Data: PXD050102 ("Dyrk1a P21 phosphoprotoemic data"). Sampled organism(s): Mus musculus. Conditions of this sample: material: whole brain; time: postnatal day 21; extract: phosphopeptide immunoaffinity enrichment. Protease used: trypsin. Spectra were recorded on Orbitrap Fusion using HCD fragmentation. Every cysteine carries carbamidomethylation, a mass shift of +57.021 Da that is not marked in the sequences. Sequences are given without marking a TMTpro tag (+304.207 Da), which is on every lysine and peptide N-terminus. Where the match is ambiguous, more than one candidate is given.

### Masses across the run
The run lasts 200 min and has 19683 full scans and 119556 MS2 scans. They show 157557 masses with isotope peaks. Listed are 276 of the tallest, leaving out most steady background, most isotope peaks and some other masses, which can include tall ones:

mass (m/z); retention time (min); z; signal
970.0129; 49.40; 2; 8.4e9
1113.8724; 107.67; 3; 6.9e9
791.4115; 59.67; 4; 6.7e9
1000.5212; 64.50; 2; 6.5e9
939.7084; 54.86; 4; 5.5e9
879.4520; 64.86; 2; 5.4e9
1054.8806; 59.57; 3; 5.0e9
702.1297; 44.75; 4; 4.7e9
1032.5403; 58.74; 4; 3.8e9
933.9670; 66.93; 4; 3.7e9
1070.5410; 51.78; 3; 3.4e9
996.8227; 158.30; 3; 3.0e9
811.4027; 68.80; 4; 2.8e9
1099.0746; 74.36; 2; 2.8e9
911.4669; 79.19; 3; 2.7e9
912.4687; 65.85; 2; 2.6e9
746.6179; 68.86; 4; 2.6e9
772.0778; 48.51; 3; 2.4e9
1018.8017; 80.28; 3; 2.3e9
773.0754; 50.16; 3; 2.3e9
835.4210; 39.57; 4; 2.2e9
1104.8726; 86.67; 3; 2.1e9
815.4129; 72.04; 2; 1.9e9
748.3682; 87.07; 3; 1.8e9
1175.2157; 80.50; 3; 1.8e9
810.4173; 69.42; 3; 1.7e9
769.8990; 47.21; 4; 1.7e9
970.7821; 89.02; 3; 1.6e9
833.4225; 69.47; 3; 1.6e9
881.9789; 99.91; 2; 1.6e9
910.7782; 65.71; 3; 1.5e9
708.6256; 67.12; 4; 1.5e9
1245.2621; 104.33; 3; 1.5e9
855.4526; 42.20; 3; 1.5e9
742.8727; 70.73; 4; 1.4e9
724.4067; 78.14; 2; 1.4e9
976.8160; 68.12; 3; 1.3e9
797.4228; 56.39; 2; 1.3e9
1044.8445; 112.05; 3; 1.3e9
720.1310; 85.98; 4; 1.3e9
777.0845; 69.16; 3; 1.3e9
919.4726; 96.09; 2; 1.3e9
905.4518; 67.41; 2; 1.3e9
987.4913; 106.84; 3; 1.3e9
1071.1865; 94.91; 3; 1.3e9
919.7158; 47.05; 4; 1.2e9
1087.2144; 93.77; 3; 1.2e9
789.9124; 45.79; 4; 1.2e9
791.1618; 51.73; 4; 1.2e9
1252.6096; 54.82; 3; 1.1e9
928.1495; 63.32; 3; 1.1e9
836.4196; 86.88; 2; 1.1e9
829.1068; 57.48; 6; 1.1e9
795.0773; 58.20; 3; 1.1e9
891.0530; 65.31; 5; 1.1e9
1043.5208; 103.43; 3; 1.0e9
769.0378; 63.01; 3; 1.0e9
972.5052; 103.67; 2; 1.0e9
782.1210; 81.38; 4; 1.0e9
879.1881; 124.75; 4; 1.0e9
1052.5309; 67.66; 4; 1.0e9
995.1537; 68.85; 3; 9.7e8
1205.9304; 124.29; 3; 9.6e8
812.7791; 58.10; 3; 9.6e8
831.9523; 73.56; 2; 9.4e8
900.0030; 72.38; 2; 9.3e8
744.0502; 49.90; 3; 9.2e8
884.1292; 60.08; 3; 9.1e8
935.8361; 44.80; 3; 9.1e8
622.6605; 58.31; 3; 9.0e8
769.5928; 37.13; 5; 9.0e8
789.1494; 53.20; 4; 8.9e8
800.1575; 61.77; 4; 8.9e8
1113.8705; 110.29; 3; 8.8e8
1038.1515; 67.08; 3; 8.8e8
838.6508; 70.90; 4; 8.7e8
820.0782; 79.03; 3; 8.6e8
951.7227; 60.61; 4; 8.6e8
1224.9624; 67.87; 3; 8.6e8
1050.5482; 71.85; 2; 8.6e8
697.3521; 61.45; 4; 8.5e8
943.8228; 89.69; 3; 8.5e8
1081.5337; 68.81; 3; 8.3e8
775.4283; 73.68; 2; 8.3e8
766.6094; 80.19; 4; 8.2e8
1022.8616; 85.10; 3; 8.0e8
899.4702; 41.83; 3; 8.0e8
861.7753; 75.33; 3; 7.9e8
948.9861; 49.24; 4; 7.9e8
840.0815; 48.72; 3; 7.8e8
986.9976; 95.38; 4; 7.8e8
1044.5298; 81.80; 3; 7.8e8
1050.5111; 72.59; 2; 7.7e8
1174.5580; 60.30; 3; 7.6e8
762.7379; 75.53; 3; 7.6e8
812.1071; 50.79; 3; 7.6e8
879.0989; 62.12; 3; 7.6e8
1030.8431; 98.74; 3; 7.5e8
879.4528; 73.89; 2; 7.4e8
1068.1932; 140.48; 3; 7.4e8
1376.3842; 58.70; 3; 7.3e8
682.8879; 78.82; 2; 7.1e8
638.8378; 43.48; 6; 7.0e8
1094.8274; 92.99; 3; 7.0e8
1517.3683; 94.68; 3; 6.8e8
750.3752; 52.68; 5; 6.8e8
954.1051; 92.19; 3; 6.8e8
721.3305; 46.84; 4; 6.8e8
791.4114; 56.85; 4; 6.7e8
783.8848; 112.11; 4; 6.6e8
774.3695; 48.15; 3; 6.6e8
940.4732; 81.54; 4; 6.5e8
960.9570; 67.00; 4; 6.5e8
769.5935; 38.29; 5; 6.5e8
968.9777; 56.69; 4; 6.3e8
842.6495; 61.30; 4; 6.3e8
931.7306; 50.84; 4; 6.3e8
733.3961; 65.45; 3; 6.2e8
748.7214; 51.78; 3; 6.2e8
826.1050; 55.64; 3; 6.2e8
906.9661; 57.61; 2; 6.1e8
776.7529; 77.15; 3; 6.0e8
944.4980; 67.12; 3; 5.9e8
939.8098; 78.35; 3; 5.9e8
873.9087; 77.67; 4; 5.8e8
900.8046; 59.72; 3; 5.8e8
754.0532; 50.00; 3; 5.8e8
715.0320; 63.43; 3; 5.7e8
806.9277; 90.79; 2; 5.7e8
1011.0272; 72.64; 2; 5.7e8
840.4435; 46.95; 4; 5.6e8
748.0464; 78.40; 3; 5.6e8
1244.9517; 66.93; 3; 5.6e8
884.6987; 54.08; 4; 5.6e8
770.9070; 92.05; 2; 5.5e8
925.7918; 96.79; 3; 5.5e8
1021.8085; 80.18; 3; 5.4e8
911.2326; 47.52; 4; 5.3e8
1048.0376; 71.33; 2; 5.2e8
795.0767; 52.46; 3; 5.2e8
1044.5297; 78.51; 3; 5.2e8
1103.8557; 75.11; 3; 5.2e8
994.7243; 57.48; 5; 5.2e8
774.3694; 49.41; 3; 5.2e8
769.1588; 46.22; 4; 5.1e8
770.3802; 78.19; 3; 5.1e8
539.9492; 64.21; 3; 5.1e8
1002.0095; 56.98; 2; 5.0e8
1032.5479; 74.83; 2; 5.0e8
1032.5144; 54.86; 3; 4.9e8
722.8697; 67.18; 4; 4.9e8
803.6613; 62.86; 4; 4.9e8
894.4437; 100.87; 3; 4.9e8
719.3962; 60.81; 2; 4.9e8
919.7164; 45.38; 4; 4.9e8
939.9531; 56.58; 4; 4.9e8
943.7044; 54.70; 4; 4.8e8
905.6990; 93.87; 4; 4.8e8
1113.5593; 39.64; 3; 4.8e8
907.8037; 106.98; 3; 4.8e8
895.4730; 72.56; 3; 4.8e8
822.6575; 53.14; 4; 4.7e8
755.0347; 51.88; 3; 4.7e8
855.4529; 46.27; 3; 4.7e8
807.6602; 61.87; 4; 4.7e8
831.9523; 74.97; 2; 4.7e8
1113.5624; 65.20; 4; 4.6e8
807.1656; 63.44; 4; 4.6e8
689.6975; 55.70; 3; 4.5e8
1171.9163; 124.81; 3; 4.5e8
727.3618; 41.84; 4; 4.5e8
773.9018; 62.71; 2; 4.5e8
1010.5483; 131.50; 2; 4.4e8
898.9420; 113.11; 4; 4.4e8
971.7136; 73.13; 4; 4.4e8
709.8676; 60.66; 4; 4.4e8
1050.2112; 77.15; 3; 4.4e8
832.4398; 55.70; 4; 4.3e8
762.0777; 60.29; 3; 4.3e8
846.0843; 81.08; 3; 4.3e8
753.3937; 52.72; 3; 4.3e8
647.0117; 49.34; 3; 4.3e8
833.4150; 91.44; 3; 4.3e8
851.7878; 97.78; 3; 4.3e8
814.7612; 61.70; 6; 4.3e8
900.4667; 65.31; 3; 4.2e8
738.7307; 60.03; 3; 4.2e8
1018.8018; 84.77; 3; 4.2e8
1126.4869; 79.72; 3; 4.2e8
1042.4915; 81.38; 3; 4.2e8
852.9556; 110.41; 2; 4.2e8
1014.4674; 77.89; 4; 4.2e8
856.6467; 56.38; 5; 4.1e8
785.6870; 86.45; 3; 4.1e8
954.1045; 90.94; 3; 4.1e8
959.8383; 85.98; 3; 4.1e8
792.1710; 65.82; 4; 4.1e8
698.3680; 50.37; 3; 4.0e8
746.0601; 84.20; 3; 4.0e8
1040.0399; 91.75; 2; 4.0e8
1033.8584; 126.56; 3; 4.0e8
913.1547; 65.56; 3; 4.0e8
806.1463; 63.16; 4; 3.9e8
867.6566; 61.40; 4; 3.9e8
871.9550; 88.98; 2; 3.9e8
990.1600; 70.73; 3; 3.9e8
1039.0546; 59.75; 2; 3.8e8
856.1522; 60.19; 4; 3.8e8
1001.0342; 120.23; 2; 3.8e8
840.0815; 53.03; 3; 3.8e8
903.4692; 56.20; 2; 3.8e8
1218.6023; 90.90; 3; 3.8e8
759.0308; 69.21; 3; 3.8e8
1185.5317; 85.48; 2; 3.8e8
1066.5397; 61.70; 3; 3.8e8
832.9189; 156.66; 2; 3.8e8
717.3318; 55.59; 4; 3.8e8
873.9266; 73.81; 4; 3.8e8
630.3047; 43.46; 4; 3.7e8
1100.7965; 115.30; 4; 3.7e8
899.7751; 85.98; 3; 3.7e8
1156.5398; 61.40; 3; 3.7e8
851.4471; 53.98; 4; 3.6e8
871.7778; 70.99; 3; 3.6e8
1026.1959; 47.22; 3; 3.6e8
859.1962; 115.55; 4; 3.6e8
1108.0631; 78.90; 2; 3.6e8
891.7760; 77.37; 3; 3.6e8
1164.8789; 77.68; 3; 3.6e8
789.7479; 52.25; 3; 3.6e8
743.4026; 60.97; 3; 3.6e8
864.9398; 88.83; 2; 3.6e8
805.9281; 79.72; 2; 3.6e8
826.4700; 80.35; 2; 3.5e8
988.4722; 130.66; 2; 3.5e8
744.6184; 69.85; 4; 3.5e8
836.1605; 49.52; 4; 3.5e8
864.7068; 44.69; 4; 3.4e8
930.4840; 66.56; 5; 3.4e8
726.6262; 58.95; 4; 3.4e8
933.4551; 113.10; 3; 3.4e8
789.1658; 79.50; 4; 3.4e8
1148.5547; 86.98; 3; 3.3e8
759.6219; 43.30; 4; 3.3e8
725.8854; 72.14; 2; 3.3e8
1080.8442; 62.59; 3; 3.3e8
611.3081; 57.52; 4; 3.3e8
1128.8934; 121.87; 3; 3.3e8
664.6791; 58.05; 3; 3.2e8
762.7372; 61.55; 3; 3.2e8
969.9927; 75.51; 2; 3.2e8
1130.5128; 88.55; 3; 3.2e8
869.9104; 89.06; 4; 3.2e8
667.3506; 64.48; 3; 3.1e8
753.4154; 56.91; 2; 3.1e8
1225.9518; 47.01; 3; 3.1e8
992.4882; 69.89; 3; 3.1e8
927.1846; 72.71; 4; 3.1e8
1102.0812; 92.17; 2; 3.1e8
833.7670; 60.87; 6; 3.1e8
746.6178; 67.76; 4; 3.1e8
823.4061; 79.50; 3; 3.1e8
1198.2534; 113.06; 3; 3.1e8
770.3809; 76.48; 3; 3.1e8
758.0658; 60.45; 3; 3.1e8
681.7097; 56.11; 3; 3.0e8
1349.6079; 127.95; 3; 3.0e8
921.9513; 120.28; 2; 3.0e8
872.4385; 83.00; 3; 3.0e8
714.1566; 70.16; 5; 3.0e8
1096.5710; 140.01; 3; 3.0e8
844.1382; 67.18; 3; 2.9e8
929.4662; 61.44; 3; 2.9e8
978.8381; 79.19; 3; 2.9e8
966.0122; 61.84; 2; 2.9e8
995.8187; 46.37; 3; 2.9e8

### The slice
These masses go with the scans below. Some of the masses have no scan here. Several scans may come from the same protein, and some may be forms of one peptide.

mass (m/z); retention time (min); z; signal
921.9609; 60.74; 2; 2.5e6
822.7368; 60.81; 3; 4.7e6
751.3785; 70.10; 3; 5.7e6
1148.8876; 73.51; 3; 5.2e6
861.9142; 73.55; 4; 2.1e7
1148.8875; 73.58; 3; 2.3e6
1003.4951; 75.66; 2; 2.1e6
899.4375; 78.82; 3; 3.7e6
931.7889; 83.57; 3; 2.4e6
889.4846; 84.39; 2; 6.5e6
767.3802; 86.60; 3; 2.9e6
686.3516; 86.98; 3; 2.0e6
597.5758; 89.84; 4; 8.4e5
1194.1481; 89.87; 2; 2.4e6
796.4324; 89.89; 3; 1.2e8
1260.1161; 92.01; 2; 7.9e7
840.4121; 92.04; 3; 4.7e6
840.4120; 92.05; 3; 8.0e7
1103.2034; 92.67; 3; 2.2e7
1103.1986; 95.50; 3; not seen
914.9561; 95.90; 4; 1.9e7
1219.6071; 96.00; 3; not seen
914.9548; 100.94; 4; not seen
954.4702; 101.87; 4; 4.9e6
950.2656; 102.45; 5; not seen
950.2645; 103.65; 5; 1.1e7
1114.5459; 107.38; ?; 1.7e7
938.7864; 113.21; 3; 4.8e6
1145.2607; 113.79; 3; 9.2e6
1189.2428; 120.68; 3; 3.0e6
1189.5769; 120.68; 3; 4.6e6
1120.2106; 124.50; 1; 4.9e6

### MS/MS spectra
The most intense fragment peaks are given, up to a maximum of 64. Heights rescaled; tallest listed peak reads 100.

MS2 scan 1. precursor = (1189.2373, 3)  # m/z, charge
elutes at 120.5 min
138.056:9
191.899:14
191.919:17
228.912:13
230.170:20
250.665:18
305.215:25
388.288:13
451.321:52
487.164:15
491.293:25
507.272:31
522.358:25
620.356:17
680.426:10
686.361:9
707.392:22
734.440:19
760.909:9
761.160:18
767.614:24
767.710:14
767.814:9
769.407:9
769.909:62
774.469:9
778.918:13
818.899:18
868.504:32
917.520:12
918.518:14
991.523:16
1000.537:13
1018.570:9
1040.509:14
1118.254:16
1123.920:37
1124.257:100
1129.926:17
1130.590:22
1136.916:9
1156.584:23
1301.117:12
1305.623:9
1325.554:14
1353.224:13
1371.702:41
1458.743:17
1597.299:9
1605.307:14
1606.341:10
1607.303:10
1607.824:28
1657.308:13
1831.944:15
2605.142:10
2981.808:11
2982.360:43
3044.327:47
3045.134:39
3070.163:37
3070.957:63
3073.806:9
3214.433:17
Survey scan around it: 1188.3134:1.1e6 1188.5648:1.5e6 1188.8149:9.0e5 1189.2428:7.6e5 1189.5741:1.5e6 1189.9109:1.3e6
Best hit: SDISPLTPRES(ph)S(ph)PLYSPGFSDSTSAAK
Reliability: toss-up
Also possible: SDISPLTPRESS(ph)PLYS(ph)PGFSDSTSAAK, long shot; SDISPLT(ph)PRESS(ph)PLYSPGFSDSTSAAK, long shot; SDISPLTPRESS(ph)PLY(ph)SPGFSDSTSAAK, long shot
Localization is not certain.
Fragment ions for the leading candidate: y1 451.321, y2 522.358, y4 680.426, y6 868.504, y11 1371.702, y11²⁺ 686.361, y12 1458.743, y15 1831.944, b2 507.272, b3 620.356, b4 707.392, b6 917.520, b7 1018.570, b25 3044.327, b12-H3PO4²⁺ 818.899, precursor-H3PO4³⁺ 1156.584, cleaved tag 305.215

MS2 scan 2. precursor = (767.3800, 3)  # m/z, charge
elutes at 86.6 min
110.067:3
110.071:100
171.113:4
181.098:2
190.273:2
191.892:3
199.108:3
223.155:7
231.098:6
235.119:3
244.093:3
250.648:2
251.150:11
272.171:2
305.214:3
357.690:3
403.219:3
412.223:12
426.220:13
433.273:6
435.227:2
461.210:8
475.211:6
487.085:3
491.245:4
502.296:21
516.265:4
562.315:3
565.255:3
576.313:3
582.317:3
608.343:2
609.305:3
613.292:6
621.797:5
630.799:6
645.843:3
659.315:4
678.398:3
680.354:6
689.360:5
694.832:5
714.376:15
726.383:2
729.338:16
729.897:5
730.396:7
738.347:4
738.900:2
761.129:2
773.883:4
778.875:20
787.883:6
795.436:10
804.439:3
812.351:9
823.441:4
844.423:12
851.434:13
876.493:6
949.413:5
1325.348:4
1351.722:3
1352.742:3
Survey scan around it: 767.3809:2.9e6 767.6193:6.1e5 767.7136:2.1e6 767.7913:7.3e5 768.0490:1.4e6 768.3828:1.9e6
Best hit: QS(ph)PDHPTLGASVLHITEN
Reliability: near certain
Fragment ions: y5 613.292, y6 726.383, y13 1351.722, b1 433.273, b4 812.351, b5 949.413, b5²⁺ 475.211, b8²⁺ 630.799, b9²⁺ 659.315, b10²⁺ 694.832, b11²⁺ 738.347, b12²⁺ 787.883, b13²⁺ 844.423, y2-H2O 244.093, b2-H3PO4 502.296, b4-H3PO4 714.376, b5-H3PO4 851.434, b5-H3PO4²⁺ 426.220, b7-H2O²⁺ 565.255, b8-H2O²⁺ 621.797, b10-H3PO4²⁺ 645.843, b11-H3PO4²⁺ 689.360, b11-H2O²⁺ 729.338, b12-H3PO4²⁺ 738.900, b12-H2O²⁺ 778.875, b13-H3PO4²⁺ 795.436, LG internal 171.113, PT-H2O internal 181.098, PT internal 199.108, LH-CO internal 223.155, TE internal 231.098, HP internal 235.119, LH internal 251.150, H immonium 110.071, cleaved tag 305.214

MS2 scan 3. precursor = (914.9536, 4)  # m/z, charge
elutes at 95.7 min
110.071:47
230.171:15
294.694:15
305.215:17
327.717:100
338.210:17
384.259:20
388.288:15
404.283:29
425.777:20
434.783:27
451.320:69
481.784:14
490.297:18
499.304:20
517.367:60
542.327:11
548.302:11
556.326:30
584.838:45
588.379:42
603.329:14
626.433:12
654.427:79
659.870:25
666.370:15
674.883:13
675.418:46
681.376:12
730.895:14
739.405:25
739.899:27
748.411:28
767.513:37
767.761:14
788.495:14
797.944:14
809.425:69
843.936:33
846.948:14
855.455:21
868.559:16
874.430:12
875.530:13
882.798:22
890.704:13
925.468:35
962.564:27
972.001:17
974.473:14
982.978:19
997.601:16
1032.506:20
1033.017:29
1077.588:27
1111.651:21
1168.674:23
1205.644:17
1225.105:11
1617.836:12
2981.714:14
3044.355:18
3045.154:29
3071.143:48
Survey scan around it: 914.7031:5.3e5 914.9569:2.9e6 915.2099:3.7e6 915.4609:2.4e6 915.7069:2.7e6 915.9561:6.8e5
Best hit: VLHITENGPTEVDYS(ph)PSDIQDSSLSHK
Reliability: near certain
Fragment ions: y1 451.320, y2 588.379, y2²⁺ 294.694, y3 675.418, y3²⁺ 338.210, y4 788.495, y5 875.530, y6 962.564, y6²⁺ 481.784, y7 1077.588, y8 1205.644, y8²⁺ 603.329, y9²⁺ 659.870, y12 1617.836, y12²⁺ 809.425, b1 404.283, b2 517.367, b3 654.427, b3²⁺ 327.717, b4 767.513, b4²⁺ 384.259, b5 868.559, b5²⁺ 434.783, b6 997.601, b6²⁺ 499.304, b7 1111.651, b7²⁺ 556.326, b8 1168.674, b8²⁺ 584.838, b11²⁺ 748.411, b12²⁺ 797.944, b13²⁺ 855.455, y13-H3PO4²⁺ 843.936, y14-H3PO4²⁺ 925.468, y15-H3PO4²⁺ 982.978, y16-H3PO4²⁺ 1032.506, b5-H2O²⁺ 425.777, b6-H2O²⁺ 490.297, b10-H2O²⁺ 674.883, b11-H2O²⁺ 739.405, b11-NH3²⁺ 739.899, b13-NH3²⁺ 846.948, a3 626.433, H immonium 110.071, cleaved tag 305.215, y16-H3PO4²⁺ M+1 1033.017

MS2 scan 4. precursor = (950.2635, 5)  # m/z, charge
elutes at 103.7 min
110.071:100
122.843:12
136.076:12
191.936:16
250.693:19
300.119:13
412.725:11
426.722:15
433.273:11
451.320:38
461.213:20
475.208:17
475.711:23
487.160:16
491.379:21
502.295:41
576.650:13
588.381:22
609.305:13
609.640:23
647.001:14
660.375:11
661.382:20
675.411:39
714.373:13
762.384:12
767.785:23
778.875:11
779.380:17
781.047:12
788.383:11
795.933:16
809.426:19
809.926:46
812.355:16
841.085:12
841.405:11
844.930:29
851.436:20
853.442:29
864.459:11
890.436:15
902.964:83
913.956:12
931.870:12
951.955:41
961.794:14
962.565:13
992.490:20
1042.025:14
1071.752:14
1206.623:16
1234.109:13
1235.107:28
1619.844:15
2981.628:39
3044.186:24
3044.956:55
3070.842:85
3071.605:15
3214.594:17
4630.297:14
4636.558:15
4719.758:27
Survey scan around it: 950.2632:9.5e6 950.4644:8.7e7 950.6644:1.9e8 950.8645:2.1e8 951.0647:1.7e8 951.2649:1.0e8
Relative to scan 3, the neutral mass is about 1090.50 Da heavier. Shared peaks include that scan's y1, y2, y3, y6 and y12²⁺.
Best hit: QS(ph)PDHPTLGASVLHITENGPTEVDYSPSDIQDSSLSHK
Reliability: toss-up
Fragment ions: y1 451.320, y2 588.381, y3 675.411, y6 962.565, y12²⁺ 809.426, b1 433.273, b4 812.355, b5²⁺ 475.208, b2-H3PO4 502.295, b4-H3PO4 714.373, b5-H3PO4 851.436, b12-H2O²⁺ 778.875, PSD internal 300.119, H immonium 110.071, Y immonium 136.076, b12-H2O²⁺ M+1 779.380

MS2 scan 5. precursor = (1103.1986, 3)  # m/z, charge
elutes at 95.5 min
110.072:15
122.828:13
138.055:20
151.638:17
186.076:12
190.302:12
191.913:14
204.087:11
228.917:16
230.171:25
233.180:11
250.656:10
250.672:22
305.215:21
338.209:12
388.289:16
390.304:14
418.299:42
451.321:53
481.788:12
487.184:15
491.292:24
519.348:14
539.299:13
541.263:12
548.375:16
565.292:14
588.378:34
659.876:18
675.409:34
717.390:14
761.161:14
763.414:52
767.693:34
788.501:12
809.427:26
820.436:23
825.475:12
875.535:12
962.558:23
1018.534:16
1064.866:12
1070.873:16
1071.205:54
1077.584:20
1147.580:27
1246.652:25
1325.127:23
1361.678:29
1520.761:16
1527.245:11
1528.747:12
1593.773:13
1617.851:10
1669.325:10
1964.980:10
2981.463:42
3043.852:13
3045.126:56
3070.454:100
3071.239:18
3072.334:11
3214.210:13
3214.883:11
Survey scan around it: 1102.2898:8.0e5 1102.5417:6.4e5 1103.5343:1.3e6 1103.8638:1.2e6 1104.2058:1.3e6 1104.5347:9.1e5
Relative to scan 3, this peptide measures about 349.21 Da lighter. Recurring here: that scan's y4, y5, y6, y6²⁺, y7, y9²⁺, y12 and y12²⁺. Shifted by that mass: that scan's b4 to 418.299 (b1 here), b5 to 519.348 (b2 here).
Best hit: ITENGPTEVDYS(ph)PSDIQDSSLSHK
Reliability: toss-up
Also possible: ITENGPT(ph)EVDYSPSDIQDSSLSHK, toss-up; ITENGPTEVDY(ph)SPSDIQDSSLSHK, long shot
Localization is not certain.
Fragment ions for the leading candidate: y1 451.321, y2 588.378, y3 675.409, y3²⁺ 338.209, y4 788.501, y5 875.535, y6 962.558, y6²⁺ 481.788, y7 1077.584, y7²⁺ 539.299, y9²⁺ 659.876, y10²⁺ 717.390, y11 1520.761, y12 1617.851, y12²⁺ 809.427, b1 418.299, b2 519.348, y15-H3PO4 1964.980, y18-H3PO4²⁺ 1147.580, a1 390.304, PSDIQ internal 541.263, H immonium 110.072, cleaved tag 305.215

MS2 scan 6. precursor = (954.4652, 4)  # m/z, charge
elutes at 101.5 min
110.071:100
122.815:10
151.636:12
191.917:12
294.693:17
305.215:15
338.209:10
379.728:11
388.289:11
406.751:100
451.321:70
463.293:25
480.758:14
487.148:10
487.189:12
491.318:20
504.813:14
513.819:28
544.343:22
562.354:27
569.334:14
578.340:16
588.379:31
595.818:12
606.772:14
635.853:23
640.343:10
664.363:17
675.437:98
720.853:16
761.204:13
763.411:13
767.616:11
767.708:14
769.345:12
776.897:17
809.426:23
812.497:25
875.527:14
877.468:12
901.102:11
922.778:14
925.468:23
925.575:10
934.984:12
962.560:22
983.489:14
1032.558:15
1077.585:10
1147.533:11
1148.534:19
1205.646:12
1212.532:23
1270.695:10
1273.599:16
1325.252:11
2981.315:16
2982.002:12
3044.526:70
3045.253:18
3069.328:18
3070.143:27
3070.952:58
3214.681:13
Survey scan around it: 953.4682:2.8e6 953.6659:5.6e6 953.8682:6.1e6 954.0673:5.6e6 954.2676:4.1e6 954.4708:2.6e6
Compared with scan 3, this peptide measures about 158.05 Da heavier. The peaks in common include that scan's y2, y2²⁺, y3²⁺, y5, y6, y7, y8 and y12²⁺. Moved by the same mass, divided by the ion's charge: that scan's b4 to 925.575 (b6 here), b4²⁺ to 463.293 (b6²⁺ here), b5²⁺ to 513.819 (b7²⁺ here), b6²⁺ to 578.340 (b8²⁺ here).
Best hit: ASVLHITENGPTEVDYS(ph)PSDIQDSSLSHK
Reliability: very likely
Fragment ions: y1 451.321, y2 588.379, y2²⁺ 294.693, y3²⁺ 338.209, y5 875.527, y6 962.560, y7 1077.585, y8 1205.646, y12²⁺ 809.426, b3 562.354, b4 675.437, b5 812.497, b5²⁺ 406.751, b6 925.575, b6²⁺ 463.293, b7²⁺ 513.819, b8²⁺ 578.340, b3-H2O 544.343, b7-H2O²⁺ 504.813, b8-H2O²⁺ 569.334, H immonium 110.071, cleaved tag 305.215

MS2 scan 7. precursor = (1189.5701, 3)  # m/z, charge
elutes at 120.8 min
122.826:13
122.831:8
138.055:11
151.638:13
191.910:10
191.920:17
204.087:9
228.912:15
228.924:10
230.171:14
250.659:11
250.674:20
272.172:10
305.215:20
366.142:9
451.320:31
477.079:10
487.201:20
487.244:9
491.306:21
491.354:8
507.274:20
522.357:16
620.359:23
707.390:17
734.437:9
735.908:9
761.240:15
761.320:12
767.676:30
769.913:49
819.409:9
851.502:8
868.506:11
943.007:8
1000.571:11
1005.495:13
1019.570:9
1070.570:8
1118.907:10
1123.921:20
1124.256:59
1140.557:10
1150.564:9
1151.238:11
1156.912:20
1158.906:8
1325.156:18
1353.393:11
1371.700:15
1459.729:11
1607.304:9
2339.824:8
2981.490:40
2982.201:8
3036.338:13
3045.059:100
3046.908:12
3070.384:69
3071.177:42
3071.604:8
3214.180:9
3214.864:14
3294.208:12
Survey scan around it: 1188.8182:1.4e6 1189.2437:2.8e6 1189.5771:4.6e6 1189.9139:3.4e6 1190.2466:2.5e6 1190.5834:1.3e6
Best hit: SDISPLT(ph)PRESS(ph)PLYSPGFSDSTSAAK isolated at M+1
Reliability: toss-up
Also possible: SDISPLT(ph)PRES(ph)SPLYSPGFSDSTSAAK isolated at M+1, long shot; SDISPLT(ph)PRESSPLYS(ph)PGFSDSTSAAK isolated at M+1, long shot; SDISPLTPRES(ph)S(ph)PLYSPGFSDSTSAAK isolated at M+1, long shot
Localization is not certain.
Fragment ions for the leading candidate: y1 451.320, y2 522.357, y6 868.506, y8 1070.570, y11 1371.700, b2 507.274, b3 620.359, b4 707.390, b7-H3PO4 1000.571, b15-H3PO4²⁺ 1005.495, cleaved tag 305.215

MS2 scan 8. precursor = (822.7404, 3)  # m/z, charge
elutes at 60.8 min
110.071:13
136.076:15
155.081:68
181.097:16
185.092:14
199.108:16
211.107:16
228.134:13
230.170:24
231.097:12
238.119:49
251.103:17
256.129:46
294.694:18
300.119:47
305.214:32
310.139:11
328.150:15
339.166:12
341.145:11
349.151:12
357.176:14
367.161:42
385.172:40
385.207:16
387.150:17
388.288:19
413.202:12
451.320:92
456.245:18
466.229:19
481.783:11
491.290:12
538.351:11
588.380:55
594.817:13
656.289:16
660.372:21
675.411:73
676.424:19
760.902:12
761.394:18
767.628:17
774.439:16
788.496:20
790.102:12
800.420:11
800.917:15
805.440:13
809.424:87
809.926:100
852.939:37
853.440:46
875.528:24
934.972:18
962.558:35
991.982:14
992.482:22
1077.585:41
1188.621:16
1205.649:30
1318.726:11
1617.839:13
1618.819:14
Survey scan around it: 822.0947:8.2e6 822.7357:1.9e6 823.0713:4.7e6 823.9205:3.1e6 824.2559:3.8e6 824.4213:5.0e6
Compared with scan 3, the neutral mass is about 1190.59 Da lighter. Recurring here: that scan's y4, y5, y6, y6²⁺, y7, y8, y12 and y12²⁺.
Best hit: VDY(ph)SPSDIQDSSLSHK
Reliability: likely
Also possible: VDYS(ph)PSDIQDSSLSHK, long shot
Localization is not certain.
Fragment ions for the leading candidate: y1 451.320, y2 588.380, y2²⁺ 294.694, y3 675.411, y4 788.496, y5 875.528, y6 962.558, y6²⁺ 481.783, y7 1077.585, y8 1205.649, y9 1318.726, y11²⁺ 760.902, y12 1617.839, y12²⁺ 809.424, y13²⁺ 852.939, y8-NH3 1188.621, y8-NH3²⁺ 594.817, y12-H2O²⁺ 800.420, y12-NH3²⁺ 800.917, PSD internal 300.119, DIQ internal 357.176, SPSD internal 387.150, PSDI internal 413.202, PSDIQD internal 656.289, H immonium 110.071, Y immonium 136.076, cleaved tag 305.214, y12²⁺ M+1 809.926, y13²⁺ M+1 853.440

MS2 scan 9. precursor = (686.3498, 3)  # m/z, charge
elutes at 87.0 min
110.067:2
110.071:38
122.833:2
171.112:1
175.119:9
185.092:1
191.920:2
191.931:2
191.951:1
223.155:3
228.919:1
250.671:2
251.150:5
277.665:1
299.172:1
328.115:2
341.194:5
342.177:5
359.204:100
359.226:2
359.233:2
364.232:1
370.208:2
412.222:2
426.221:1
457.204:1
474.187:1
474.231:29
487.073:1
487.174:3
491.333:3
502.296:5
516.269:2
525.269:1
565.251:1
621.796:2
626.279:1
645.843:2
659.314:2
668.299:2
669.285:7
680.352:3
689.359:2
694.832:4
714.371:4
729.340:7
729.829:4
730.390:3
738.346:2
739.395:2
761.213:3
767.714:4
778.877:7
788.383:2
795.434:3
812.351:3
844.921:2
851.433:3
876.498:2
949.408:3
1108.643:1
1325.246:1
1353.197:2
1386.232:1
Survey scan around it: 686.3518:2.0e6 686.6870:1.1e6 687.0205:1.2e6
Compared with scan 2, the neutral mass is about 243.09 Da lighter. The peaks in common include scan 2's b4, b5, b9²⁺, b10²⁺ and b11²⁺. Shifted by that mass: scan 2's y5 to 370.208 (y3 here), y13 to 1108.643 (y11 here).
Best hit: QS(ph)PDHPTLGASVLHIT
Reliability: near certain
Fragment ions: y3 370.208, y11 1108.643, b4 812.351, b5 949.408, b9²⁺ 659.314, b10²⁺ 694.832, b11²⁺ 738.346, b2-H3PO4 502.296, b4-H3PO4 714.371, b5-H3PO4 851.433, b5-H3PO4²⁺ 426.221, b7-H3PO4²⁺ 525.269, b7-H2O²⁺ 565.251, b8-H2O²⁺ 621.796, b10-H3PO4²⁺ 645.843, b11-H3PO4²⁺ 689.359, b11-H2O²⁺ 729.340, b11-NH3²⁺ 729.829, b12-H2O²⁺ 778.877, b13-H3PO4²⁺ 795.434, precursor-H2O³⁺ 680.352, LHI internal 364.232, H immonium 110.071

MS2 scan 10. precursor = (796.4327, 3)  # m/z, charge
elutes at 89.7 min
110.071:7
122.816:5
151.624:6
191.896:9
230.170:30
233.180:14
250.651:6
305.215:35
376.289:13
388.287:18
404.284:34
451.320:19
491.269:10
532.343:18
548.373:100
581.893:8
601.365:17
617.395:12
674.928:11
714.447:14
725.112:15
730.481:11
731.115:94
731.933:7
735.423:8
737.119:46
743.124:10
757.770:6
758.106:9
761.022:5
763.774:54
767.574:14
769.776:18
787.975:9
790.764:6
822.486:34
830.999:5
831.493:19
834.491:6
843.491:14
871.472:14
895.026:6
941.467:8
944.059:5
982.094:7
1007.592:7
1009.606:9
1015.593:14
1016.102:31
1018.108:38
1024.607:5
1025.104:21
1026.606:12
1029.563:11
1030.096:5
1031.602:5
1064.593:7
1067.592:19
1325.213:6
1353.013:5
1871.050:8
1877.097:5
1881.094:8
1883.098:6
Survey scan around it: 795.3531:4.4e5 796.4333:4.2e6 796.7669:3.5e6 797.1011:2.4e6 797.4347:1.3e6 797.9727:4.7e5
Best hit: VQS(ph)LEGEKLS(ph)PK
Reliability: near certain
Fragment ions: y1 451.320, y2 548.373, b1 404.284, b2 532.343, b5 941.467, y3-H3PO4 617.395, y4-H3PO4 730.481, y5-H3PO4²⁺ 581.893, y7-H3PO4²⁺ 674.928, b3-H3PO4 601.365, b4-H3PO4 714.447, b5-H3PO4 843.491, b7-H3PO4 1029.563, b9-H3PO4²⁺ 787.975, b10-H3PO4²⁺ 871.472, a1 376.289, precursor-H3PO4³⁺ 763.774, precursor-NH3³⁺ 790.764, cleaved tag 305.215

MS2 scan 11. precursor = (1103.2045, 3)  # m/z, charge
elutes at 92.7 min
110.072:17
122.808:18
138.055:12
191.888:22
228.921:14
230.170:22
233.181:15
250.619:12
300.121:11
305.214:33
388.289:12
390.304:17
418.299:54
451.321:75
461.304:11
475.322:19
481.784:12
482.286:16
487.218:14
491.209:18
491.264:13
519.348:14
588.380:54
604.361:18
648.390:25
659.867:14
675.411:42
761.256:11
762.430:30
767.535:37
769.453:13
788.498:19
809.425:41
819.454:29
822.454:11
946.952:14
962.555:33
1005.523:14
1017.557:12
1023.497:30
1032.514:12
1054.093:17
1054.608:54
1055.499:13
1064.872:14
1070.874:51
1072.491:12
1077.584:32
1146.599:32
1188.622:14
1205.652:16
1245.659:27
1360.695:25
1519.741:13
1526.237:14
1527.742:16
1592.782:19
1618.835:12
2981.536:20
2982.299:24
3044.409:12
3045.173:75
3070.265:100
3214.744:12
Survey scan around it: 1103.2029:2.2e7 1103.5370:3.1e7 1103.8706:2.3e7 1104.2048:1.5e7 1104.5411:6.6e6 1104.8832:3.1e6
Against scan 3, the neutral mass is about 349.19 Da lighter. The peaks in common include that scan's y3, y4, y6, y6²⁺, y7, y8, y9²⁺ and y12²⁺.
Best hit: ITENGPTEVDYS(ph)PSDIQDSSLSHK
Reliability: near certain
Fragment ions: y1 451.321, y2 588.380, y3 675.411, y4 788.498, y6 962.555, y6²⁺ 481.784, y7 1077.584, y8 1205.652, y9²⁺ 659.867, y12²⁺ 809.425, b1 418.299, b2 519.348, b3 648.390, b4 762.430, b5 819.454, b7 1017.557, b8 1146.599, b9 1245.659, b10 1360.695, y8-NH3 1188.622, y16-H3PO4²⁺ 1032.514, y16-H2O²⁺ 1072.491, b12-H3PO4 1592.782, a1 390.304, PSD internal 300.121, H immonium 110.072, cleaved tag 305.214

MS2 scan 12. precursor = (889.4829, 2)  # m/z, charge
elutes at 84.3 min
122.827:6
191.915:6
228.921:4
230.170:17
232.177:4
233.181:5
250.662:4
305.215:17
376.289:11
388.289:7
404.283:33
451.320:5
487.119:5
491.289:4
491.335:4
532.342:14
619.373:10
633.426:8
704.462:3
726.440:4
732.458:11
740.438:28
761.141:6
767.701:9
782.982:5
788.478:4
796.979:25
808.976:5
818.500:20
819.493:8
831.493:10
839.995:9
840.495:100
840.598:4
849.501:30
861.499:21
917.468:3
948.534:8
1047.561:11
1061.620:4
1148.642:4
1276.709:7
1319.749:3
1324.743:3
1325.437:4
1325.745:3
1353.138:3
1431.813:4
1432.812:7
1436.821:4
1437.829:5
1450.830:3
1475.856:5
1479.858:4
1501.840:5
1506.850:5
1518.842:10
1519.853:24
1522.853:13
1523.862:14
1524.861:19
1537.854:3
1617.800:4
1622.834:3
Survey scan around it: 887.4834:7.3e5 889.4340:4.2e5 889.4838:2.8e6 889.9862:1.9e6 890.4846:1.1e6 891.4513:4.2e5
Best hit: VQSLEGEKLS(ph)
Reliability: near certain
Fragment ions: y5 917.468, b1 404.283, b2 532.342, b3 619.373, b4 732.458, b5 861.499, b7 1047.561, b8 1479.858, b8²⁺ 740.438, b9²⁺ 796.979, y3-H3PO4 633.426, y5-H3PO4 819.493, y6-H3PO4 948.534, y7-H3PO4 1061.620, y8-H3PO4 1148.642, y9-H3PO4 1276.709, a1 376.289, a4 704.462, precursor-H3PO4²⁺ 840.495, cleaved tag 305.215

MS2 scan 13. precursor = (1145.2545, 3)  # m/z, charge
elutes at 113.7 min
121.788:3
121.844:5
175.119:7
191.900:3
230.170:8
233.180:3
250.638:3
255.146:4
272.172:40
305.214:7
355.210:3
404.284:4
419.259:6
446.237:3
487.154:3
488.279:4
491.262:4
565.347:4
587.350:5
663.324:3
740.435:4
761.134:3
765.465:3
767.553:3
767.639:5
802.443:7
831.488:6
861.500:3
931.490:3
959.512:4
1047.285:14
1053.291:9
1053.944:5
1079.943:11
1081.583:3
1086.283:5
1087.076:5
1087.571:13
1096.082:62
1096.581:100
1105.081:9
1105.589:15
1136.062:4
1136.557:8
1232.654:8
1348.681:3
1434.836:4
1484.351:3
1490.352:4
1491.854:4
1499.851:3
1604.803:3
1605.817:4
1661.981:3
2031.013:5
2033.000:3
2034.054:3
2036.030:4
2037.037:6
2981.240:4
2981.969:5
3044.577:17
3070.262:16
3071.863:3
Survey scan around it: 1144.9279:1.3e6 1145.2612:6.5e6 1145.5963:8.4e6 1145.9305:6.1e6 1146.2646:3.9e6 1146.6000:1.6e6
Relative to scan 12, the neutral mass is about 1655.79 Da heavier. Shared peaks include that scan's b1, b5 and b8²⁺.
Best hit: VQSLEGEKLS(ph)PKS(ph)DISPLT(ph)PR
Reliability: likely
Also possible: VQSLEGEKLS(ph)PKSDIS(ph)PLT(ph)PR, long shot
Localization is not certain.
Fragment ions for the leading candidate: y1 175.119, y2 272.172, y5 663.324, b1 404.284, b5 861.500, b8²⁺ 740.435, y2-NH3 255.146, y3-H3PO4 355.210, y5-H3PO4 565.347, y7-H3PO4 765.465, b10-H3PO4 1661.981, b10-H3PO4²⁺ 831.488, cleaved tag 305.214

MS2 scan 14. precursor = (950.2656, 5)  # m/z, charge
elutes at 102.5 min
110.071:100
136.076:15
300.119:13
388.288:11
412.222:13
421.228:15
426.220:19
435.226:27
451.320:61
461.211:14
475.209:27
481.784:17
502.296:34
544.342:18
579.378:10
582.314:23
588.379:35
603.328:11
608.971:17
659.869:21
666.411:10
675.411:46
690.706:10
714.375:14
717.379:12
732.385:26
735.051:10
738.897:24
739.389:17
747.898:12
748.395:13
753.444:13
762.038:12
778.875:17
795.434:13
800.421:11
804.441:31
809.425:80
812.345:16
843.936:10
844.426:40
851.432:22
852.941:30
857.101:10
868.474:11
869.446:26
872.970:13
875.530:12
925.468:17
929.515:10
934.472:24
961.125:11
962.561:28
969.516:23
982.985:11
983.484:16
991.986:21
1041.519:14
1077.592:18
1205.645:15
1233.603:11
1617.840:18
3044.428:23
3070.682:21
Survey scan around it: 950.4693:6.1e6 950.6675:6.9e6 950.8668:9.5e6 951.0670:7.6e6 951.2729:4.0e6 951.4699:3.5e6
Relative to scan 6, the neutral mass is about 932.46 Da heavier. Recurring here: that scan's y1, y2, y5, y6, y7, y8 and y12²⁺. Moved by the same mass, divided by the ion's charge: that scan's b5²⁺ to 872.970 (b14²⁺ here), b6²⁺ to 929.515 (b15²⁺ here).
Best hit: QSPDHPTLGASVLHITENGPTEVDYS(ph)PSDIQDSSLSHK
Reliability: toss-up
Also possible: QSPDHPTLGASVLHIT(ph)ENGPTEVDYSPSDIQDSSLSHK, long shot; QS(ph)PDHPTLGASVLHITENGPTEVDYSPSDIQDSSLSHK, long shot
Localization is not certain.
Fragment ions for the leading candidate: y1 451.320, y2 588.379, y3 675.411, y5 875.530, y6 962.561, y6²⁺ 481.784, y7 1077.592, y8 1205.645, y8²⁺ 603.328, y9²⁺ 659.869, y10²⁺ 717.379, y12 1617.840, y12²⁺ 809.425, b4 732.385, b5 869.446, b5²⁺ 435.226, b12²⁺ 747.898, b13²⁺ 804.441, b14²⁺ 872.970, b14³⁺ 582.314, b15²⁺ 929.515, y12-H2O²⁺ 800.421, y13-H3PO4²⁺ 843.936, y14-H3PO4²⁺ 925.468, y15-H3PO4²⁺ 982.985, b2-H2O 502.296, b4-H2O 714.375, b5-H2O 851.432, b5-H2O²⁺ 426.220, b12-H2O²⁺ 738.897, b12-NH3²⁺ 739.389, b13-H2O²⁺ 795.434, SPD internal 300.119, H immonium 110.071, Y immonium 136.076, b12²⁺ M+1 748.395, y15-H3PO4²⁺ M+1 983.484

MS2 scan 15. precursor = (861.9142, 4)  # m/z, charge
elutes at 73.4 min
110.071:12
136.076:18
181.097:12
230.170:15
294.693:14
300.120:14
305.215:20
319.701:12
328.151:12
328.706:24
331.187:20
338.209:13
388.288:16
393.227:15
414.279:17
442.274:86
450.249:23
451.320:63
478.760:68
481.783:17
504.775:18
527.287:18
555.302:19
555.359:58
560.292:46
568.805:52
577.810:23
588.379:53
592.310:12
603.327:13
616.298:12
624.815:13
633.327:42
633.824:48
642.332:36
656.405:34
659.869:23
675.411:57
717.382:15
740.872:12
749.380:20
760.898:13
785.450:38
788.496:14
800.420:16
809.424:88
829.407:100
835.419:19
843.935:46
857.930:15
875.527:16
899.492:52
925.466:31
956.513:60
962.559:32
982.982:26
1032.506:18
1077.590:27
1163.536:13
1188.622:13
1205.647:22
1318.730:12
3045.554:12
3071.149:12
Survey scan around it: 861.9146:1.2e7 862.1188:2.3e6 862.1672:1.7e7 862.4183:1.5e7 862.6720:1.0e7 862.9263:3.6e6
Against scan 11, the neutral mass is about 137.04 Da heavier. Shared peaks include that scan's y3, y4, y6, y6²⁺, y7, y8, y9²⁺ and y12²⁺.
Best hit: HITENGPTEVDYS(ph)PSDIQDSSLSHK
Reliability: near certain
Fragment ions: y1 451.320, y2 588.379, y2²⁺ 294.693, y3 675.411, y3²⁺ 338.209, y4 788.496, y5 875.527, y6 962.559, y6²⁺ 481.783, y7 1077.590, y8 1205.647, y8²⁺ 603.327, y9 1318.730, y9²⁺ 659.869, y10²⁺ 717.382, y11²⁺ 760.898, y12²⁺ 809.424, b1 442.274, b2 555.359, b3 656.405, b3²⁺ 328.706, b4 785.450, b4²⁺ 393.227, b5 899.492, b5²⁺ 450.249, b6 956.513, b6²⁺ 478.760, b7²⁺ 527.287, b8²⁺ 577.810, b9²⁺ 642.332, b11²⁺ 749.380, y8-NH3 1188.622, y12-H2O²⁺ 800.420, y13-H3PO4²⁺ 843.935, y14-H3PO4²⁺ 925.466, y15-H3PO4²⁺ 982.982, y16-H3PO4²⁺ 1032.506, b3-H2O²⁺ 319.701, b8-H2O²⁺ 568.805, b9-H2O²⁺ 633.327, b9-NH3²⁺ 633.824, b11-NH3²⁺ 740.872, a1 414.279, PSD internal 300.120, PTE internal 328.151, H immonium 110.071, Y immonium 136.076, cleaved tag 305.215

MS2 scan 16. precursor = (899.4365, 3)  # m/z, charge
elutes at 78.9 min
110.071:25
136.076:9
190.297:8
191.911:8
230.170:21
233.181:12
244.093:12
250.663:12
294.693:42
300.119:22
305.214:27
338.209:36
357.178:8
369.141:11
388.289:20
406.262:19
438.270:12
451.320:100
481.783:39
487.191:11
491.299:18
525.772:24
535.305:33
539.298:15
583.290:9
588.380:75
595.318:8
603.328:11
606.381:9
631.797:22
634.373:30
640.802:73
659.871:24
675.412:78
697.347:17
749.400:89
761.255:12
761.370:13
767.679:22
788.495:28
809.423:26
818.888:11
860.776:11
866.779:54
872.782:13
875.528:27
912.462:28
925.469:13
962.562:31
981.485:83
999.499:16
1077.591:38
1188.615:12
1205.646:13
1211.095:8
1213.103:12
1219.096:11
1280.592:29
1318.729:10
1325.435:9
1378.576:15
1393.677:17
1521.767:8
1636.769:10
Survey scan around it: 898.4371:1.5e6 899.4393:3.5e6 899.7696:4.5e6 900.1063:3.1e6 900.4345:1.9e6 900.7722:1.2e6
Compared with scan 11, the neutral mass is about 611.30 Da lighter. Recurring here: that scan's y3, y4, y6, y6²⁺, y7, y8, y9²⁺ and y12²⁺. Shifted by that mass: that scan's b7 to 406.262 (b1 here), b8 to 535.305 (b2 here), b10 to 749.400 (b4 here).
Best hit: TEVDYS(ph)PSDIQDSSLSHK
Reliability: very likely
Also possible: TEVDYSPS(ph)DIQDSSLSHK, long shot
Localization is not certain.
Fragment ions for the leading candidate: y1 451.320, y2 588.380, y2²⁺ 294.693, y3 675.412, y3²⁺ 338.209, y4 788.495, y5 875.528, y5²⁺ 438.270, y6 962.562, y6²⁺ 481.783, y7 1077.591, y7²⁺ 539.298, y8 1205.646, y8²⁺ 603.328, y9 1318.729, y9²⁺ 659.871, y12²⁺ 809.423, b1 406.262, b2 535.305, b3 634.373, b4 749.400, b5 912.462, b9 1378.576, y8-NH3 1188.615, y14-H3PO4²⁺ 925.469, b6-H3PO4 981.485, b9-H3PO4 1280.592, b10-H3PO4 1393.677, b12-H3PO4 1636.769, a3 606.381, precursor-H3PO4³⁺ 866.779, QD internal 244.093, PSD internal 300.119, DIQ internal 357.178, H immonium 110.071, Y immonium 136.076, cleaved tag 305.214

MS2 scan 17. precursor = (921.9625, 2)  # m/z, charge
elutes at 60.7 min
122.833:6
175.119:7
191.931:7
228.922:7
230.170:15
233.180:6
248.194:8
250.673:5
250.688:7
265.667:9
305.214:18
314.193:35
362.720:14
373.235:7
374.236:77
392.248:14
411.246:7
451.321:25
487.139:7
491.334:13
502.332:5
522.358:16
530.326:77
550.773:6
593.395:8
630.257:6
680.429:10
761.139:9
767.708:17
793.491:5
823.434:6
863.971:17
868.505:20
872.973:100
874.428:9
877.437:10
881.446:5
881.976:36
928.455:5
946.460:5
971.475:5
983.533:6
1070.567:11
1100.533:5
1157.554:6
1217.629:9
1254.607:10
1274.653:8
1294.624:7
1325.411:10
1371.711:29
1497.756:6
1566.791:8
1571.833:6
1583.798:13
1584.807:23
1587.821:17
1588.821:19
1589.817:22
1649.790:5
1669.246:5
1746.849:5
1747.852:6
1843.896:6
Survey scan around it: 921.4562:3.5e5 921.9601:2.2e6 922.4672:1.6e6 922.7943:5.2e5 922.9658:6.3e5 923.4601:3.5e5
Best hit: S(ph)PGFSDSTSAAK
Reliability: near certain
Fragment ions: y1 451.321, y2 522.358, y3 593.395, y4 680.429, y6 868.505, y7 983.533, y8 1070.567, y9 1217.629, y10 1274.653, y11 1371.711, b6-H3PO4 877.437, b11-H3PO4 1294.624, precursor-H3PO4²⁺ 872.973, cleaved tag 305.214

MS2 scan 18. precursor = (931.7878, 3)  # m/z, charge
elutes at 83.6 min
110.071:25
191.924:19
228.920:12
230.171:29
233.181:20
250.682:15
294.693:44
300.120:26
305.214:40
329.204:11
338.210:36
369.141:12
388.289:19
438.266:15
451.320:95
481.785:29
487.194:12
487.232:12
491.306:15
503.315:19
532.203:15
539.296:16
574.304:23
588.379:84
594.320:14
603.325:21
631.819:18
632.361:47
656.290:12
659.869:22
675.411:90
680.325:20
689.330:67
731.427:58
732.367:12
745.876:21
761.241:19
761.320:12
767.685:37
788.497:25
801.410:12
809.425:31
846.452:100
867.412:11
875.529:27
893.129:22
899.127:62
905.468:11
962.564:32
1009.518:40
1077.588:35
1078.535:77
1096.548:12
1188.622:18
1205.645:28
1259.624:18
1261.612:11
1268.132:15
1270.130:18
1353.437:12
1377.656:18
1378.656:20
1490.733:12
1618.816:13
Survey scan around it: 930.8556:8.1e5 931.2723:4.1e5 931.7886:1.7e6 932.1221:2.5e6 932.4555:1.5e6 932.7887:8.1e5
Compared with scan 16, the neutral mass is about 97.05 Da heavier. Shared peaks include that scan's y6, y6²⁺, y7, y7²⁺, y8, y8²⁺, y9²⁺ and y12²⁺. Shifted by that mass: scan 16's b1 to 503.315 (b2 here), b2 to 632.361 (b3 here), b3 to 731.427 (b4 here), b4 to 846.452 (b5 here), b5 to 1009.518 (b6 here).
Best hit: PTEVDYS(ph)PSDIQDSSLSHK
Reliability: very likely
Also possible: PTEVDYSPS(ph)DIQDSSLSHK, long shot
Localization is not certain.
Fragment ions for the leading candidate: y1 451.320, y2 588.379, y2²⁺ 294.693, y3 675.411, y3²⁺ 338.210, y4 788.497, y5 875.529, y5²⁺ 438.266, y6 962.564, y6²⁺ 481.785, y7 1077.588, y7²⁺ 539.296, y8 1205.645, y8²⁺ 603.325, y9²⁺ 659.869, y12²⁺ 809.425, b2 503.315, b3 632.361, b4 731.427, b5 846.452, b6 1009.518, y3-H2O²⁺ 329.204, y8-NH3 1188.622, y8-H2O²⁺ 594.320, b7-H3PO4 1078.535, b10-H3PO4 1377.656, b11-H3PO4 1490.733, precursor-H3PO4³⁺ 899.127, PSD internal 300.120, PSDIQD internal 656.290, H immonium 110.071, cleaved tag 305.214, b10-H3PO4 M+1 1378.656

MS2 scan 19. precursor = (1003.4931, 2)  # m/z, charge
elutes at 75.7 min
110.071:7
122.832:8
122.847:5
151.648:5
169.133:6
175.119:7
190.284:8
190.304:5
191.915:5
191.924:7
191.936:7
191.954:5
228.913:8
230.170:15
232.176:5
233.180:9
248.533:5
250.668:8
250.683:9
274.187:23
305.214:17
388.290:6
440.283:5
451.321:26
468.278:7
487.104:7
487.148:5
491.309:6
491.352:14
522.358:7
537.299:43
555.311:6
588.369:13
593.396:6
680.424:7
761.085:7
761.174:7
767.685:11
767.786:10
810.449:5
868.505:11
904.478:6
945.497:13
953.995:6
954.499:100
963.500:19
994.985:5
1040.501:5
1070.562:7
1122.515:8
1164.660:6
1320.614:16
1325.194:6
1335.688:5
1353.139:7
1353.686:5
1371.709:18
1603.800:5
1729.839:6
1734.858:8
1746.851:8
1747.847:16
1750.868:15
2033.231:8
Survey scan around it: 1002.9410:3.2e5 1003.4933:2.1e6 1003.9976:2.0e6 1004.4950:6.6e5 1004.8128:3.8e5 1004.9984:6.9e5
Compared with scan 17, the neutral mass is about 163.06 Da heavier. The peaks in common include scan 17's y1, y2, y3, y4, y6, y8 and y11.
Best hit: YS(ph)PGFSDSTSAAK
Reliability: near certain
Fragment ions: y1 451.321, y2 522.358, y3 593.396, y4 680.424, y6 868.505, y8 1070.562, y11 1371.709, b1 468.278, y11-H2O 1353.686, b2-H3PO4 537.299, b7-H3PO4 1040.501, a1 440.283, precursor-H3PO4²⁺ 954.499, precursor-NH3²⁺ 994.985, cleaved tag 305.214

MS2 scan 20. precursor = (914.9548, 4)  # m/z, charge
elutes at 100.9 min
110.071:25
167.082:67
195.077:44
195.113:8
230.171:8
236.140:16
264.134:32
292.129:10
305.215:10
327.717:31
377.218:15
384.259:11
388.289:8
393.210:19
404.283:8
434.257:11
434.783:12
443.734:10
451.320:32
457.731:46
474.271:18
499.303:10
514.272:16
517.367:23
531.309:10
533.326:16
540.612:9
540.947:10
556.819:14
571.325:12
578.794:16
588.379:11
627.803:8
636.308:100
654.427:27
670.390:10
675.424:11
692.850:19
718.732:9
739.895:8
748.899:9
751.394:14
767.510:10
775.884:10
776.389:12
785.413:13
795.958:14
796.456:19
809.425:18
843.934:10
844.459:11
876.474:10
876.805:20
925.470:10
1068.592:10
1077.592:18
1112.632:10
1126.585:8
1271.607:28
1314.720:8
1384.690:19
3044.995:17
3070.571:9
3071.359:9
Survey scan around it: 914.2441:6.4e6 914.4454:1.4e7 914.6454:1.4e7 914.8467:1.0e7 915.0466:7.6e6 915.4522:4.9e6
The same precursor as scan 3, but 5 min later. Shared peaks include scan 3's b4, b4²⁺, b5²⁺, b6²⁺, y1, y2, y7 and y12²⁺.
Best hit: VLHITENGPTEVDYS(ph)PSDIQDSSLSHK
Reliability: near certain
Fragment ions: y1 451.320, y2 588.379, y7 1077.592, y12²⁺ 809.425, b1 404.283, b2 517.367, b3 654.427, b3²⁺ 327.717, b4 767.510, b4²⁺ 384.259, b5²⁺ 434.783, b6²⁺ 499.303, y13-H3PO4²⁺ 843.934, y14-H3PO4²⁺ 925.470, b11-NH3²⁺ 739.895, H immonium 110.071, cleaved tag 305.215

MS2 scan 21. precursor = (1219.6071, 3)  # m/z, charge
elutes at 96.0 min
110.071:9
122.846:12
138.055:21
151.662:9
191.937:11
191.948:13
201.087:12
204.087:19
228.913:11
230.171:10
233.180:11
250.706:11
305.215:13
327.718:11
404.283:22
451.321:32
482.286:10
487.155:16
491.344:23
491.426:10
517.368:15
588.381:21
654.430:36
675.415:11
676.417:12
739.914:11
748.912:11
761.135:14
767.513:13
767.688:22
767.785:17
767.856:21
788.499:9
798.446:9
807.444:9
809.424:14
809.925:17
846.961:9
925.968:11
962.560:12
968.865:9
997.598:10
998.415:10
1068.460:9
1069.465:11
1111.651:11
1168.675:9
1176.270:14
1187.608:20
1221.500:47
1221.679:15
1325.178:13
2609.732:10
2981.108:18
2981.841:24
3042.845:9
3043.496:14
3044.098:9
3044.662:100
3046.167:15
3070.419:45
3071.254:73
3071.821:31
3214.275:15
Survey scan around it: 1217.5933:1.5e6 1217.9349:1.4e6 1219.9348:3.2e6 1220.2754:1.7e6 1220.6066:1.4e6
Best hit: VLHITENGPTEVDYS(ph)PSDIQDSSLSHK
Reliability: toss-up
Also possible: VLHITENGPTEVDY(ph)SPSDIQDSSLSHK, long shot; VLHITENGPT(ph)EVDYSPSDIQDSSLSHK, long shot
Localization is not certain.
Fragment ions for the leading candidate: y1 451.321, y2 588.381, y3 675.415, y4 788.499, y6 962.560, y12²⁺ 809.424, b1 404.283, b2 517.368, b3 654.430, b3²⁺ 327.718, b4 767.513, b6 997.598, b7 1111.651, b8 1168.675, H immonium 110.071, cleaved tag 305.215, y12²⁺ M+1 809.925

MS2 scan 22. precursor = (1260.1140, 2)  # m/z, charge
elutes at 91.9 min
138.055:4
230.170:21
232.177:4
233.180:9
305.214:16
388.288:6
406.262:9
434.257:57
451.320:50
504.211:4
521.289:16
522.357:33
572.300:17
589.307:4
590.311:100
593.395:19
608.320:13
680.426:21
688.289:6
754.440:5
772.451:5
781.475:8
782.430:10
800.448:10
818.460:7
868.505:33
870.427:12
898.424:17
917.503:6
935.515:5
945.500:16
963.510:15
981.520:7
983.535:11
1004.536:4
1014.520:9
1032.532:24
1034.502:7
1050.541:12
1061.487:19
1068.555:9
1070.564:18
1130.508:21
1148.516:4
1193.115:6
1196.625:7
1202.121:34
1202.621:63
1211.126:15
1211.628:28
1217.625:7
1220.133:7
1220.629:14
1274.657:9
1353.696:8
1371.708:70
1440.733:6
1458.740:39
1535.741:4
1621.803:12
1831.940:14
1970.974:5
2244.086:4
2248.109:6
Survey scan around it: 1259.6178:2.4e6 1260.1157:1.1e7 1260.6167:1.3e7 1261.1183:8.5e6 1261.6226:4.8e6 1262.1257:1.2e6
Compared with scan 19, this peptide measures about 513.24 Da heavier. Recurring here: that scan's y1, y2, y3, y4, y6, y8 and y11.
Best hit: ESS(ph)PLYSPGFSDSTSAAK
Reliability: near certain
Fragment ions: y1 451.320, y2 522.357, y3 593.395, y4 680.426, y5 781.475, y6 868.505, y7 983.535, y8 1070.564, y9 1217.625, y10 1274.657, y11 1371.708, y12 1458.740, y13 1621.803, y15 1831.940, b1 434.257, b2 521.289, b3 688.289, b5 898.424, b6 1061.487, b7 1148.516, y11-H2O 1353.696, y12-H2O 1440.733, b3-H3PO4 590.311, b5-H3PO4 800.448, b6-H3PO4 963.510, b7-H3PO4 1050.541, b7-H2O 1130.508, a1 406.262, a5 870.427, precursor-H3PO4²⁺ 1211.126, PGFSD internal 504.211, cleaved tag 305.214, precursor-H3PO4²⁺ M+1 1211.628

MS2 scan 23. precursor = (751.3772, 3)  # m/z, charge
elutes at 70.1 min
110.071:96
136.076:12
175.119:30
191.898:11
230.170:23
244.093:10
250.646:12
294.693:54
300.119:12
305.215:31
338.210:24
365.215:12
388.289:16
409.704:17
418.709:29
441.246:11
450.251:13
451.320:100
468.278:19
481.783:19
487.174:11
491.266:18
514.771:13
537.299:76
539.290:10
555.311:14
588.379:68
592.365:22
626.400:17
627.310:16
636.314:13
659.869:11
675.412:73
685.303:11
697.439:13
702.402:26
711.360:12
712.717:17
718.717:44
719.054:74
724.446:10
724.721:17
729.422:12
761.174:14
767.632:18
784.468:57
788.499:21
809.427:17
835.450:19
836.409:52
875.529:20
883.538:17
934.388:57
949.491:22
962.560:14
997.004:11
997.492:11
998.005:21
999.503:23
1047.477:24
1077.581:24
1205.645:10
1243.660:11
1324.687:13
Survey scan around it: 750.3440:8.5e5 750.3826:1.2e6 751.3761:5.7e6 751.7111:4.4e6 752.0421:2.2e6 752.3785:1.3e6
Against scan 16, this peptide measures about 444.18 Da lighter. Recurring here: scan 16's y4, y5, y6, y6²⁺, y7, y8, y9²⁺ and y12²⁺. Moved by the same mass: that scan's b5 to 468.278 (b1 here), b9 to 934.388 (b5 here).
Best hit: YS(ph)PSDIQDSSLSHK
Reliability: likely
Also possible: YSPS(ph)DIQDSSLSHK, long shot
Localization is not certain.
Fragment ions for the leading candidate: y1 451.320, y2 588.379, y2²⁺ 294.693, y3 675.412, y3²⁺ 338.210, y4 788.499, y5 875.529, y6 962.560, y6²⁺ 481.783, y7 1077.581, y8 1205.645, y9²⁺ 659.869, y12²⁺ 809.427, b1 468.278, b5 934.388, b6 1047.477, b2-H3PO4 537.299, b5-H3PO4 836.409, b6-H3PO4 949.491, precursor-H3PO4³⁺ 718.717, QD internal 244.093, PSD internal 300.119, H immonium 110.071, Y immonium 136.076, cleaved tag 305.215, precursor-H3PO4³⁺ M+1 719.054

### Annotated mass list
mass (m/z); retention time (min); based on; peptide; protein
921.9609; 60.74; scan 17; S(ph)PGFSDSTSAAK; Map1b
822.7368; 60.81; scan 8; VDY(ph)SPSDIQDSSLSHK (site uncertain); Map1b
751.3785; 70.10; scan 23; YS(ph)PSDIQDSSLSHK (site uncertain); Map1b
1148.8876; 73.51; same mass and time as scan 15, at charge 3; HITENGPTEVDYS(ph)PSDIQDSSLSHK; Map1b
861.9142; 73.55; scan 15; HITENGPTEVDYS(ph)PSDIQDSSLSHK; Map1b
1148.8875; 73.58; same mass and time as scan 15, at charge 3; HITENGPTEVDYS(ph)PSDIQDSSLSHK; Map1b
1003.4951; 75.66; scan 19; YS(ph)PGFSDSTSAAK; Map1b
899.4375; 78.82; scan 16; TEVDYS(ph)PSDIQDSSLSHK (site uncertain); Map1b
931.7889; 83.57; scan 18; PTEVDYS(ph)PSDIQDSSLSHK (site uncertain); Map1b
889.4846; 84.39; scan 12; VQSLEGEKLS(ph); Map1b
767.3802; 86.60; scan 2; QS(ph)PDHPTLGASVLHITEN; Map1b
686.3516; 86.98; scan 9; QS(ph)PDHPTLGASVLHIT; Map1b
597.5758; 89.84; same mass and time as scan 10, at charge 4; VQS(ph)LEGEKLS(ph)PK; Map1b
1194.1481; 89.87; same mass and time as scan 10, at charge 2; VQS(ph)LEGEKLS(ph)PK; Map1b
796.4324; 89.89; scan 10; VQS(ph)LEGEKLS(ph)PK; Map1b
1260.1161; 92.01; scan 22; ESS(ph)PLYSPGFSDSTSAAK; Map1b
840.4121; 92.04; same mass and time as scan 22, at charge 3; ESS(ph)PLYSPGFSDSTSAAK; Map1b
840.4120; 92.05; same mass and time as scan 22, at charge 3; ESS(ph)PLYSPGFSDSTSAAK; Map1b
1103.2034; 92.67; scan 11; ITENGPTEVDYS(ph)PSDIQDSSLSHK; Map1b
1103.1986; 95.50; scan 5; ITENGPTEVDYS(ph)PSDIQDSSLSHK (site uncertain); Map1b
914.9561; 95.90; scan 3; VLHITENGPTEVDYS(ph)PSDIQDSSLSHK; Map1b
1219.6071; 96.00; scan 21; VLHITENGPTEVDYS(ph)PSDIQDSSLSHK (site uncertain); Map1b
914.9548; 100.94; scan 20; VLHITENGPTEVDYS(ph)PSDIQDSSLSHK; Map1b
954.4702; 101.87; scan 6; ASVLHITENGPTEVDYS(ph)PSDIQDSSLSHK; Map1b
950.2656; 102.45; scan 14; QSPDHPTLGASVLHITENGPTEVDYS(ph)PSDIQDSSLSHK (site uncertain); Map1b
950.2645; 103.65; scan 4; QS(ph)PDHPTLGASVLHITENGPTEVDYSPSDIQDSSLSHK (uncertain); Map1b, if the peptide is right
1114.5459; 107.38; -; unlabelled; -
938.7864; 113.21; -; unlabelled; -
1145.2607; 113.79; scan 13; VQSLEGEKLS(ph)PKS(ph)DISPLT(ph)PR (site uncertain); Map1b
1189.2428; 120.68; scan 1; SDISPLTPRES(ph)S(ph)PLYSPGFSDSTSAAK (site uncertain); Map1b
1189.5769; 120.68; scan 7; SDISPLT(ph)PRESS(ph)PLYSPGFSDSTSAAK isolated at M+1 (uncertain); Map1b, if the peptide is right
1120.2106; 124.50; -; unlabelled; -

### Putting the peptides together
- Scans 1, 2, 3, 5, 6, 8, 9, 10, 11, 12, 13, 14, 15, 16, 17, 18, 19, 20, 21, 22 and 23: 18 peptides of Microtubule-associated protein 1B (Map1b, P14873). These scans cover residues 1661-1698 and 1766-1804 of its 2464 residues. Scans 4 and 7 may belong here too.